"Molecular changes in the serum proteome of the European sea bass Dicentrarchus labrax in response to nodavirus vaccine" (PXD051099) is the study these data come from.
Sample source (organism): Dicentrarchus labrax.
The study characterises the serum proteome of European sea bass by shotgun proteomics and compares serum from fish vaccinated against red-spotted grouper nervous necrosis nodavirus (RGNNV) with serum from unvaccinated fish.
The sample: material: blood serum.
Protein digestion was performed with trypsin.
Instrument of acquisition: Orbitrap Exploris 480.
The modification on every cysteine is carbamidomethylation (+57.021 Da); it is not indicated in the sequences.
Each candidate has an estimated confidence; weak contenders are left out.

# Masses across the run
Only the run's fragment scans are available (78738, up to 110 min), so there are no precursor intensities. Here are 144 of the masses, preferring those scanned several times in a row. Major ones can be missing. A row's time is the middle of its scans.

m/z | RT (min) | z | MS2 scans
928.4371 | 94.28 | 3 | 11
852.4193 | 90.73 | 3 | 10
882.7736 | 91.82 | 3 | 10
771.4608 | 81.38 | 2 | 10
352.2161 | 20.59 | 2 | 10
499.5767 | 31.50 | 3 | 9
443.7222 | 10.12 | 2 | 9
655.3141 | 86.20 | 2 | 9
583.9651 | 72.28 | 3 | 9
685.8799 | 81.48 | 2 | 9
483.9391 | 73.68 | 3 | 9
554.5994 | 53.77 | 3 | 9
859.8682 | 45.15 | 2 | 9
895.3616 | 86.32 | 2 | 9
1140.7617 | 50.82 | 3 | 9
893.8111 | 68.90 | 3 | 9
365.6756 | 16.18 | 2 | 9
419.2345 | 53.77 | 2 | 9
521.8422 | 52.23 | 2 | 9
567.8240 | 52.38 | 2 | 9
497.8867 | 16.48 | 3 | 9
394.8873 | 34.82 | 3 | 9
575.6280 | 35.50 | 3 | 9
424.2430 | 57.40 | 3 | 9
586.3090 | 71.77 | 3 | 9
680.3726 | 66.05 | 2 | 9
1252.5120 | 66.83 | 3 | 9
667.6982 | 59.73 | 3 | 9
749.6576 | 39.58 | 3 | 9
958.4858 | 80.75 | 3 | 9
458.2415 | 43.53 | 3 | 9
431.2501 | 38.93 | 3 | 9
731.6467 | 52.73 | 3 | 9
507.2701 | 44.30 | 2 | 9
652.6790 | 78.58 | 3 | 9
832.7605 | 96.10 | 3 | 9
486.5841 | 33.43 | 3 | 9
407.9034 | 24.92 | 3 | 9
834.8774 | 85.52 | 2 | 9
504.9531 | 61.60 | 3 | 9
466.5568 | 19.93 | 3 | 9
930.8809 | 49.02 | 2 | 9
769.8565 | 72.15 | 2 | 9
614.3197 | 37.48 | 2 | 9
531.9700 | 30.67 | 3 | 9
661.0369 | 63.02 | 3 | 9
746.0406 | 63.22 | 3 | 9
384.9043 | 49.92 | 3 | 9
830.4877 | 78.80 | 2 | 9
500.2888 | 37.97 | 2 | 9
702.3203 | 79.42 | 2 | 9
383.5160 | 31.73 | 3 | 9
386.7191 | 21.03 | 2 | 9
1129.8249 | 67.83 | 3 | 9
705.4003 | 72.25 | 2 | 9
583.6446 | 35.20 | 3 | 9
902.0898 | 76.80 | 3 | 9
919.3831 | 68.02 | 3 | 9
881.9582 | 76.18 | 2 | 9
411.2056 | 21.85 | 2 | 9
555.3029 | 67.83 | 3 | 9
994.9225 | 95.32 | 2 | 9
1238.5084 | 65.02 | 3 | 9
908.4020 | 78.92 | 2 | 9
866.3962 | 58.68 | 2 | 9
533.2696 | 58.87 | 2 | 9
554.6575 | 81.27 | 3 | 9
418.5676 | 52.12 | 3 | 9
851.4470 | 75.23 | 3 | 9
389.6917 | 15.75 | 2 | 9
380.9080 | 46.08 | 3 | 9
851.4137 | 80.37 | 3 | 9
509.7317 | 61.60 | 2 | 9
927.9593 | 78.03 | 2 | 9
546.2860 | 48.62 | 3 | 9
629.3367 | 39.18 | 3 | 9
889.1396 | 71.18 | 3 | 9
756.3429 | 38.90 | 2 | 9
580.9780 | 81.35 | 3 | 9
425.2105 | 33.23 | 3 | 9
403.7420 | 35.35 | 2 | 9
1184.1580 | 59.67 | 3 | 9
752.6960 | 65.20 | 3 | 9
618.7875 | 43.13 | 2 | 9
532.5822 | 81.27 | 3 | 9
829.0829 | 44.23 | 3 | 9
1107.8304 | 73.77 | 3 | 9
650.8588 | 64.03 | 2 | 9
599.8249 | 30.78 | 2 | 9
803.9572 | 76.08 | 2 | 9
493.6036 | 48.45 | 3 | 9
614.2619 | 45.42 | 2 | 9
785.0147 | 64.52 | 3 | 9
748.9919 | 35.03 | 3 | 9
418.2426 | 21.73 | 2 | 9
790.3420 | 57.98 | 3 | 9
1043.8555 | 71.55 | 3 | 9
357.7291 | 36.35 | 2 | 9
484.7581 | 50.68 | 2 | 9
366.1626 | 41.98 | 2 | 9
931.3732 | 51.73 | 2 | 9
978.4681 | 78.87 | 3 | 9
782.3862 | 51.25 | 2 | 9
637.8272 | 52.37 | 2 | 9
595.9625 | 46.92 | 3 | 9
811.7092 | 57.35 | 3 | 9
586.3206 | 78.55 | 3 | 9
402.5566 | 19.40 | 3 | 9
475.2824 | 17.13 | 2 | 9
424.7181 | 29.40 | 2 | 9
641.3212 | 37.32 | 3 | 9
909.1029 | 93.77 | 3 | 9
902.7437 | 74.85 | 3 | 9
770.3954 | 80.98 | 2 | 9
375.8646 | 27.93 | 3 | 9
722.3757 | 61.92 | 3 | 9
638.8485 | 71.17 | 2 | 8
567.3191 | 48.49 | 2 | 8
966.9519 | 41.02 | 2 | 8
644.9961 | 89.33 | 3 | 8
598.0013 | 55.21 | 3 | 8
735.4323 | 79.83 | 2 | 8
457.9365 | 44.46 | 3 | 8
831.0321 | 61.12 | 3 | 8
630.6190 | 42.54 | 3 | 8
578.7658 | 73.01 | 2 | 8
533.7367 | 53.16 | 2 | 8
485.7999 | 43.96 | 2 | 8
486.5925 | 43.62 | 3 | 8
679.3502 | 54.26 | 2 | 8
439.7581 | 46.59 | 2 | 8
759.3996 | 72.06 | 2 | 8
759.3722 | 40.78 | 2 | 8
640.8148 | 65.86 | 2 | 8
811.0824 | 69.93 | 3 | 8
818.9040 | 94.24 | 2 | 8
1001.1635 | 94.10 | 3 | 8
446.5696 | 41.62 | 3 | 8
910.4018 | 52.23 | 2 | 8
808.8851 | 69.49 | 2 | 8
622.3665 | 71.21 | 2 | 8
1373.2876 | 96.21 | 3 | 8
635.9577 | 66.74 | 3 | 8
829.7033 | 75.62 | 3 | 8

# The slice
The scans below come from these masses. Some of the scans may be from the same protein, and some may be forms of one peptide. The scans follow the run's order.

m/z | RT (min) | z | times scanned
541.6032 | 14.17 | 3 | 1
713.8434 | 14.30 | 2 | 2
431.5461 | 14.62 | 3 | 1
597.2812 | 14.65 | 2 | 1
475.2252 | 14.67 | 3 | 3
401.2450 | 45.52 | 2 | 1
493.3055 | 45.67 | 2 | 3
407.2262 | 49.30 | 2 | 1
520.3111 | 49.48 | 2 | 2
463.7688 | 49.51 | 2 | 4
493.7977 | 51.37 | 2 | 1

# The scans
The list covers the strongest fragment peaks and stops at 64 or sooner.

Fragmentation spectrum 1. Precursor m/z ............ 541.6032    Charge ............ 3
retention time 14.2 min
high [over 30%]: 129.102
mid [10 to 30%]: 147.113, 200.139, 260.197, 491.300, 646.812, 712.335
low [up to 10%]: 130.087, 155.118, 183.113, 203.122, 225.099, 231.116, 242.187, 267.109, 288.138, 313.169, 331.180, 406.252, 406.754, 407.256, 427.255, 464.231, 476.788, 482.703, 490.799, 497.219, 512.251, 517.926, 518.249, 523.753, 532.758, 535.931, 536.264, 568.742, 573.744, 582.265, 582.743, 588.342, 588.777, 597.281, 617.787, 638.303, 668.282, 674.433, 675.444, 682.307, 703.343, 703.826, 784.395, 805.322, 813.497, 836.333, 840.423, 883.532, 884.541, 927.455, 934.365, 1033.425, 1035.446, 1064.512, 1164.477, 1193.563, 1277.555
Fragment assignments:
147.11 y1 +K
260.20 y2 +I
588.34 y5 +QAE
840.42 y7 +HD
927.46 y8 +S
464.23 y8(2+)
1064.51 y9 +H
532.76 y9(2+)
1193.56 y10 +E
597.28 y10(2+)
646.81 y11(2+) +V
712.34 y12(2+) +M
517.93 y13(3+) +K
200.14 b2 +AK
331.18 b3 +M
582.27 b10(2+)
617.79 b11(2+) +A
682.31 b12(2+) +E
129.10 y1-18
130.09 y1-17
242.19 y2-18
523.75 y9-18(2+)
638.30 y11-17(2+)
703.83 y12-17(2+)
183.11 b2-17
313.17 b3-18
535.93 p-17(3+)
203.12 int MV-28
225.10 int HS
231.12 int MV
267.11 int EH
497.22 int MVEH
536.26 p-17(3+) isotope
Candidates:
* AKMVEHSHDQAEIK (99%)
Protein: B30.2/SPRY domain-containing protein (si:ch211-14a17.10, A0A8P4GA14)

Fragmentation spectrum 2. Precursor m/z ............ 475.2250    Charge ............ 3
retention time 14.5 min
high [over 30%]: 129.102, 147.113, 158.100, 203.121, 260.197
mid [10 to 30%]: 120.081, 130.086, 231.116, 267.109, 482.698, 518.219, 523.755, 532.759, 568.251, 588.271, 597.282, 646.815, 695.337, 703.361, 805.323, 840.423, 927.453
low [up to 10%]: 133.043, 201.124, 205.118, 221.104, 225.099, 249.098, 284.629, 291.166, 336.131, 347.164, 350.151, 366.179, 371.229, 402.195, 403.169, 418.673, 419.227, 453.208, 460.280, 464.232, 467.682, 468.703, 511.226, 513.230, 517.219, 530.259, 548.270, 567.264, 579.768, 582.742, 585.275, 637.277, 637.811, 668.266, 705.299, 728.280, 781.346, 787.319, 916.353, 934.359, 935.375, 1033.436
Against scan 1, this peptide measures about 199.13 Da lighter. Recurring here: that scan's y1, y2, y7, y8, y8(2+), y9(2+), y10(2+) and y11(2+). Shifted by that mass, divided by the ion's charge: that scan's b10(2+) to 482.70 (b8(2+) here), b11(2+) to 518.22 (b9(2+) here), b12(2+) to 582.74 (b10(2+) here).
Fragment assignments:
147.11 y1 +K
260.20 y2 +I
460.28 y4 +AE
703.36 y6 +DQ
840.42 y7 +H
927.45 y8 +S
464.23 y8(2+)
532.76 y9(2+) +H
597.28 y10(2+) +E
646.82 y11(2+) +V
231.12 b2 +MV
418.67 b7(2+)
482.70 b8(2+) +Q
518.22 b9(2+) +A
582.74 b10(2+) +E
129.10 y1-18
130.09 y1-17
371.23 y3-18
523.76 y9-18(2+)
588.27 y10-18(2+)
637.81 y11-18(2+)
203.12 a2
225.10 int HS
249.10 int EH-18
267.11 int EH
366.18 int VEH
453.21 int VEHS
Candidates:
* MVEHSHDQAEIK (99%)
Protein: B30.2/SPRY domain-containing protein (si:ch211-14a17.10, A0A8P4GA14)

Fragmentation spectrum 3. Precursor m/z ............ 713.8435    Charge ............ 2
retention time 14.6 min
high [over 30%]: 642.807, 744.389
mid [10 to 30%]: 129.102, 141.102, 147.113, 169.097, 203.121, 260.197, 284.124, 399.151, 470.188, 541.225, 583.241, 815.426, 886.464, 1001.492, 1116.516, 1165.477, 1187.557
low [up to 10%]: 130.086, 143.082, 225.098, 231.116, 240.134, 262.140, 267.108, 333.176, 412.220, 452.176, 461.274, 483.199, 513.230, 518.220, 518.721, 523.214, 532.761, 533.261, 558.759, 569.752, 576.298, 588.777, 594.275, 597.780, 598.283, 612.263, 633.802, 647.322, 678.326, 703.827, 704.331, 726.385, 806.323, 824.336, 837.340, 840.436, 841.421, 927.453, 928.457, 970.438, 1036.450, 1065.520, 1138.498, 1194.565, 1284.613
Fragment assignments:
147.11 y1 +K
260.20 y2 +I
927.45 y8
532.76 y9(2+) +H
231.12 b2 +MV
518.22 b9(2+)
129.10 y1-18
130.09 y1-17
203.12 a2
703.83 p-17(2+)
518.72 b9(2+) isotope
533.26 y9(2+) isotope
704.33 p-17(2+) isotope
928.46 y8 isotope
Candidates:
* MVEHSHDQAEIK via the M+3 peak (85%)
Protein: B30.2/SPRY domain-containing protein (si:ch211-14a17.10, A0A8P4GA14)

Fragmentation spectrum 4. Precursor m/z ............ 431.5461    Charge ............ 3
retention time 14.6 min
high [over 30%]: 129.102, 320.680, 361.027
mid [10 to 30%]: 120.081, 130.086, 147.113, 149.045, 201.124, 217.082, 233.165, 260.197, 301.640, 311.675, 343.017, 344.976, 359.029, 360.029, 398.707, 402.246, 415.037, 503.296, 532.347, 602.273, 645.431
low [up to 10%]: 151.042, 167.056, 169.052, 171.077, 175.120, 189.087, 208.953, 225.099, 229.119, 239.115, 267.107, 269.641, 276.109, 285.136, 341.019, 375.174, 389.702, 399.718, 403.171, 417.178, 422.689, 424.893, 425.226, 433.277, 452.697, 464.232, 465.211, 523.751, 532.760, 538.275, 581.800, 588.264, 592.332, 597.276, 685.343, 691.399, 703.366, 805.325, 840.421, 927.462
Relative to scan 2, the neutral mass is about 131.04 Da lighter. Shared peaks include scan 2's y1, y2, y6, y7, y8, y8(2+), y9(2+) and y10(2+). Moved by the same mass, divided by the ion's charge: that scan's b8(2+) to 417.18 (b7(2+) here), b9(2+) to 452.70 (b8(2+) here).
Fragment assignments:
147.11 y1 +K
260.20 y2 +I
703.37 y6
840.42 y7 +H
927.46 y8 +S
464.23 y8(2+)
532.76 y9(2+) +H
597.28 y10(2+) +E
229.12 b2 +VE
417.18 b7(2+)
452.70 b8(2+) +A
129.10 y1-18
130.09 y1-17
685.34 y6-18
523.75 y9-18(2+)
201.12 a2
Candidates:
* VEHSHDQAEIK (99%)
Protein: B30.2/SPRY domain-containing protein (si:ch211-14a17.10, A0A8P4GA14)

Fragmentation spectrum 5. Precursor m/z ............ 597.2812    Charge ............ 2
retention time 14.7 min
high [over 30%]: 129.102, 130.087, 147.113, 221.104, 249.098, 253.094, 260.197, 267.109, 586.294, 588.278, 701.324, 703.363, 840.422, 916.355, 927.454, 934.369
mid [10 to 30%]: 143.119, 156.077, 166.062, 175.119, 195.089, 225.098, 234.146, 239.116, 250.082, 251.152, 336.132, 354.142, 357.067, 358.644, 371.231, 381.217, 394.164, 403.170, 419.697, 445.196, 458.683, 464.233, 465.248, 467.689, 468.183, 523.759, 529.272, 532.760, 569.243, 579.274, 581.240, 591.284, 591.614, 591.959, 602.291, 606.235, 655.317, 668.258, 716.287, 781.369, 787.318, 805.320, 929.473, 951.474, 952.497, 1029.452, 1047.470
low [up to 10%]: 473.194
Against scan 4, this peptide measures about 99.07 Da lighter. Recurring here: scan 4's y1, y2, y6, y7, y8, y8(2+) and y9(2+). Moved by the same mass, divided by the ion's charge: that scan's b8(2+) to 403.17 (b7(2+) here).
Fragment assignments:
147.11 y1 +K
260.20 y2 +I
703.36 y6
840.42 y7 +H
927.45 y8 +S
464.23 y8(2+)
532.76 y9(2+) +H
267.11 b2 +EH
354.14 b3 +S
805.32 b7
403.17 b7(2+)
934.37 b8 +E
467.69 b8(2+)
129.10 y1-18
130.09 y1-17
371.23 y3-18
523.76 y9-18(2+)
249.10 b2-18
336.13 b3-18
473.19 b4-18
358.64 b6-18(2+)
787.32 b7-18
394.16 b7-18(2+)
916.36 b8-18
458.68 b8-18(2+)
239.12 a2
588.28 p-18(2+)
225.10 int HS
253.09 int HD
468.18 int SHDQ
Candidates:
* EHSHDQAEIK (99%)
Protein: B30.2/SPRY domain-containing protein (si:ch211-14a17.10, A0A8P4GA14)

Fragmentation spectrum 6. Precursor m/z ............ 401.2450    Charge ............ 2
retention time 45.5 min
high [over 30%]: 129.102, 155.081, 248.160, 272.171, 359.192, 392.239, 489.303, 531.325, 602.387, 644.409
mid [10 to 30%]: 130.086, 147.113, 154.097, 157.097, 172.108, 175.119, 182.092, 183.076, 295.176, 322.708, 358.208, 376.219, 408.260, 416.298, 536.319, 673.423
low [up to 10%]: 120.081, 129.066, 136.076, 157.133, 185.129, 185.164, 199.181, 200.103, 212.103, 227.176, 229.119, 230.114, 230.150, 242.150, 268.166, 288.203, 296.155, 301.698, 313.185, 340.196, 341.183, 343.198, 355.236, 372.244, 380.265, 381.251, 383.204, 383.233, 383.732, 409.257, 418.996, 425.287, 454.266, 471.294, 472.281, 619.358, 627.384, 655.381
Fragment assignments:
147.11 y1 +K
248.16 y2 +T
376.22 y3 +Q
489.30 y4 +L
602.39 y5 +L
301.70 y5(2+)
673.42 y6 +A
200.10 b2 +QA
313.19 b3 +L
655.38 b6 +LQT
129.10 y1-18
130.09 y1-17
230.15 y2-18
358.21 y3-18
359.19 y3-17
471.29 y4-18
472.28 y4-17
182.09 b2-18
183.08 b2-17
295.18 b3-18
408.26 b4-18
536.32 b5-18
172.11 a2
627.38 a6
392.24 p-18(2+)
157.13 int AL-28
185.13 int AL
199.18 int LL-28
212.10 int QT-18
227.18 int LL
230.11 int QT
242.15 int LQ
343.20 int LQT
355.24 int LLQ
Candidates:
* QALLQTK (99%)
Protein: B30.2/SPRY domain-containing protein (si:ch211-14a17.10, A0A8P4GA14)

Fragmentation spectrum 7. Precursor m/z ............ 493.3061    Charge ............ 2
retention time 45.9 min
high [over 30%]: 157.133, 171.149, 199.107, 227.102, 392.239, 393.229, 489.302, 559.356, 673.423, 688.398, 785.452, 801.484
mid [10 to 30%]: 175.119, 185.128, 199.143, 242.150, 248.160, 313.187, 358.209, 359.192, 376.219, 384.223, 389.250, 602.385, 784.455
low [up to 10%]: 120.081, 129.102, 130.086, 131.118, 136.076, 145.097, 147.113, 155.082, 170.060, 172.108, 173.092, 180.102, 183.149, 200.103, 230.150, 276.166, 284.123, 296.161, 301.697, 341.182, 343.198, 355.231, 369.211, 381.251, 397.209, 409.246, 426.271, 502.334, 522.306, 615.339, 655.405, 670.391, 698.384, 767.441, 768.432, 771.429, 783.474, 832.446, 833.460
Relative to scan 6, the neutral mass is about 184.12 Da heavier. Recurring here: that scan's y1, y2, y3, y4, y5, y5(2+) and y6. Moved by the same mass: scan 6's b2 to 384.22 (b4 here).
Fragment assignments:
147.11 y1 +K
248.16 y2 +T
376.22 y3 +Q
489.30 y4 +L
602.39 y5 +L
301.70 y5(2+)
673.42 y6 +A
801.48 y7 +Q
185.13 b2 +AL
313.19 b3 +Q
384.22 b4 +A
129.10 y1-18
130.09 y1-17
230.15 y2-18
358.21 y3-18
359.19 y3-17
783.47 y7-18
784.46 y7-17
392.24 y7-18(2+)
296.16 b3-17
157.13 a2
172.11 int QA-28
200.10 int QA
242.15 int LQ
343.20 int LQT
355.23 int LLQ
426.27 int LQAL
Candidates:
* ALQALLQTK (99%)
Protein: B30.2/SPRY domain-containing protein (si:ch211-14a17.10, A0A8P4GA14)
Another precursor seems to contribute: VVPEGILTR [z=2] - y1 175.12, b2 199.14, y2 276.17, y3 389.25, y4 502.33, y5 559.36, y6 688.40, y7 785.45

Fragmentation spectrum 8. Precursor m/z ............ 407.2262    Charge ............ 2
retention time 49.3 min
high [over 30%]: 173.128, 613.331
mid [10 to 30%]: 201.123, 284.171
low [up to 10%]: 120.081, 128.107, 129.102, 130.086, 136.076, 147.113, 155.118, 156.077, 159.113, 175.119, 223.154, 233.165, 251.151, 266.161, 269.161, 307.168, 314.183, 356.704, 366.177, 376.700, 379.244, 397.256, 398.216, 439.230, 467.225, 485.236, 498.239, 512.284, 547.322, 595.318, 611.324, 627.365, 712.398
Fragment assignments:
147.11 y1 +K
284.17 y2 +H
397.26 y3 +L
512.28 y4 +D
613.33 y5 +T
307.17 y5(2+)
712.40 y6 +V
356.70 y6(2+)
201.12 b2 +TV
129.10 y1-18
130.09 y1-17
266.16 y2-18
379.24 y3-18
595.32 y5-18
173.13 a2
223.15 int LH-28
251.15 int LH
366.18 int DLH
467.23 int TDLH
Candidates:
* TVTDLHK (99%)
Protein: B30.2/SPRY domain-containing protein (si:ch211-14a17.10, A0A8P4GA14)

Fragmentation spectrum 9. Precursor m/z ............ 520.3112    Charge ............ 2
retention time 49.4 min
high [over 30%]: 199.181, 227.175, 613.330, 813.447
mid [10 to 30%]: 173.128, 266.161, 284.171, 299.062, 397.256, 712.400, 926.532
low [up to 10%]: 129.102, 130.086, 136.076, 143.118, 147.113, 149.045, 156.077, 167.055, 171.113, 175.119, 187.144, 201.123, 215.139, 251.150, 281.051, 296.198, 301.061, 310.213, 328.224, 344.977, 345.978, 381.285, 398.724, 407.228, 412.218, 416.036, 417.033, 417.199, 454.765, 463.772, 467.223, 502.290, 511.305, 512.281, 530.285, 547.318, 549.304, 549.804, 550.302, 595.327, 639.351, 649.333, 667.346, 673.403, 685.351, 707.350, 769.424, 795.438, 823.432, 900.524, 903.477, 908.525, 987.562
Compared with scan 8, the neutral mass is about 226.17 Da heavier. Shared peaks include that scan's y1, y2, y3, y4, y5 and y6.
Fragment assignments:
147.11 y1 +K
284.17 y2 +H
397.26 y3 +L
512.28 y4 +D
613.33 y5 +T
712.40 y6 +V
813.45 y7 +T
407.23 y7(2+)
926.53 y8 +L
463.77 y8(2+)
227.18 b2 +IL
328.22 b3 +T
129.10 y1-18
130.09 y1-17
266.16 y2-18
795.44 y7-18
908.53 y8-18
454.77 y8-18(2+)
310.21 b3-18
199.18 a2
511.31 p-18(2+)
173.13 int TV-28
187.14 int LT-28
201.12 int TV
215.14 int LT
251.15 int LH
417.20 int TVTD
467.22 int TDLH
Candidates:
* ILTVTDLHK (99%)
Protein: B30.2/SPRY domain-containing protein (si:ch211-14a17.10, A0A8P4GA14)

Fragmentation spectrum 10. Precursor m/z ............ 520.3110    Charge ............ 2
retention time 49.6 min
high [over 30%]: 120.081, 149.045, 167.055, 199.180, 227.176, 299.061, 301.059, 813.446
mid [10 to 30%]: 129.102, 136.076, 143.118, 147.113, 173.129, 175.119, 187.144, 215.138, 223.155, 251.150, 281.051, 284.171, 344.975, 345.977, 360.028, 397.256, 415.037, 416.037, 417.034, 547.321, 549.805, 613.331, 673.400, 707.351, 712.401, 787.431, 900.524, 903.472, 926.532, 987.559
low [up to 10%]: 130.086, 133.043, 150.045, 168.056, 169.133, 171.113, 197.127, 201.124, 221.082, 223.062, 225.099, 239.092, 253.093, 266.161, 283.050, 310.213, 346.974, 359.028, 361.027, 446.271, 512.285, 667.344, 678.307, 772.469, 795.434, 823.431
Same precursor as scan 9 and at about the same time. Shared peaks include scan 9's y1, y2, y3, y4, y5, y6, y7 and y8.
Fragment assignments:
147.11 y1 +K
284.17 y2 +H
397.26 y3 +L
512.29 y4 +D
613.33 y5 +T
712.40 y6 +V
813.45 y7 +T
926.53 y8 +L
227.18 b2 +IL
129.10 y1-18
130.09 y1-17
266.16 y2-18
795.43 y7-18
310.21 b3-18
199.18 a2
Candidates:
* ILTVTDLHK (99%)
Protein: B30.2/SPRY domain-containing protein (si:ch211-14a17.10, A0A8P4GA14)

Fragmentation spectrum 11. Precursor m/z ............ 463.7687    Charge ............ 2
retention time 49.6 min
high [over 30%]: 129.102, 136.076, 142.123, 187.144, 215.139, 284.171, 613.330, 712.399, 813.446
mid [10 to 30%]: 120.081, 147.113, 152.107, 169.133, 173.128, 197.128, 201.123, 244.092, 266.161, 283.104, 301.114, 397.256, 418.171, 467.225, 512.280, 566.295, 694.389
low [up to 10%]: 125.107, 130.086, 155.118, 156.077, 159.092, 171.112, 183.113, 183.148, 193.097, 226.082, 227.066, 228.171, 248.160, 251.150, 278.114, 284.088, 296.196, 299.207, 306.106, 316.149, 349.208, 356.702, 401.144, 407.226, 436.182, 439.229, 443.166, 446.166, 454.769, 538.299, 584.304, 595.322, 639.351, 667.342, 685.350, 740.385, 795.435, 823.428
Against scan 10, the neutral mass is about 113.08 Da lighter. Recurring here: that scan's y1, y2, y3, y4, y5, y6 and y7.
Fragment assignments:
147.11 y1 +K
284.17 y2 +H
397.26 y3 +L
512.28 y4 +D
613.33 y5 +T
712.40 y6 +V
356.70 y6(2+)
813.45 y7 +T
407.23 y7(2+)
215.14 b2 +LT
129.10 y1-18
130.09 y1-17
266.16 y2-18
595.32 y5-18
694.39 y6-18
795.44 y7-18
197.13 b2-18
296.20 b3-18
187.14 a2
173.13 int TV-28
183.11 int TV-18
201.12 int TV
251.15 int LH
316.15 int VTD
467.23 int TDLH
Candidates:
* LTVTDLHK (99%)
Protein: B30.2/SPRY domain-containing protein (si:ch211-14a17.10, A0A8P4GA14)

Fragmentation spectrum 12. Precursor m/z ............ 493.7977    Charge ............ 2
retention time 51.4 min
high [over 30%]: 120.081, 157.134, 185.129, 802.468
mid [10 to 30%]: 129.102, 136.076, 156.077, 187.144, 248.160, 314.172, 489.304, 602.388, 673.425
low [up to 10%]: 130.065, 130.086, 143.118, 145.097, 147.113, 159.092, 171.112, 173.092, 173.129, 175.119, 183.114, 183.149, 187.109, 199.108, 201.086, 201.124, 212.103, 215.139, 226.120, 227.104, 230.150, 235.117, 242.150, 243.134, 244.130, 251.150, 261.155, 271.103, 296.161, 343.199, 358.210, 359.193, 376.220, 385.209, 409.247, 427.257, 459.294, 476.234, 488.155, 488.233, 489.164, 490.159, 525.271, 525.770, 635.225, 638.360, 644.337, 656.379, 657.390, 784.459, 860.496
Compared with scan 7, this peptide measures about 0.98 Da heavier. Shared peaks include that scan's b2, y1, y2, y3, y4, y5 and y6. Moved by the same mass: scan 7's b3 to 314.17, b4 to 385.21, y7 to 802.47.
Fragment assignments:
147.11 y1 +K
248.16 y2 +T
376.22 y3 +Q
489.30 y4 +L
602.39 y5 +L
673.43 y6 +A
802.47 y7 +Q(deam)
185.13 b2 +AL
314.17 b3 +Q(deam)
385.21 b4 +A
129.10 y1-18
130.09 y1-17
230.15 y2-18
358.21 y3-18
359.19 y3-17
784.46 y7-18
296.16 b3-18
157.13 a2
173.09 int Q(deam)A-28
201.09 int Q(deam)A
215.14 int LQ(deam)-28
242.15 int LQ
243.13 int LQ(deam)
343.20 int LQT
427.26 int LQ(deam)AL
Candidates:
* ALQ(deam)ALLQTK (99%)
Protein: B30.2/SPRY domain-containing protein (si:ch211-14a17.10, A0A8P4GA14)

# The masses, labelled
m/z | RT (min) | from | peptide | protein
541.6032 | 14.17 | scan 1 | AKMVEHSHDQAEIK | si:ch211-14a17.10
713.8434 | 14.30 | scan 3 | MVEHSHDQAEIK via the M+3 peak | si:ch211-14a17.10
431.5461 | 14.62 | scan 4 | VEHSHDQAEIK | si:ch211-14a17.10
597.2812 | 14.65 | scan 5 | EHSHDQAEIK | si:ch211-14a17.10
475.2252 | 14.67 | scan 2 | MVEHSHDQAEIK | si:ch211-14a17.10
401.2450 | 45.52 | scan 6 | QALLQTK | si:ch211-14a17.10
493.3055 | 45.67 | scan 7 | ALQALLQTK | si:ch211-14a17.10
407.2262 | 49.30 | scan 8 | TVTDLHK | si:ch211-14a17.10
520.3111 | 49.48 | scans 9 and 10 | ILTVTDLHK | si:ch211-14a17.10
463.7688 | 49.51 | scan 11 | LTVTDLHK | si:ch211-14a17.10
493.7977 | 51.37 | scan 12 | ALQ(deam)ALLQTK | si:ch211-14a17.10

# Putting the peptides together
- Scans 1, 2, 3, 4, 5, 6, 7, 8, 9, 10, 11 and 12: 9 peptides of B30.2/SPRY domain-containing protein (si:ch211-14a17.10, A0A8P4GA14). These scans cover residues 642-650 and 679-701 of its 1580 residues.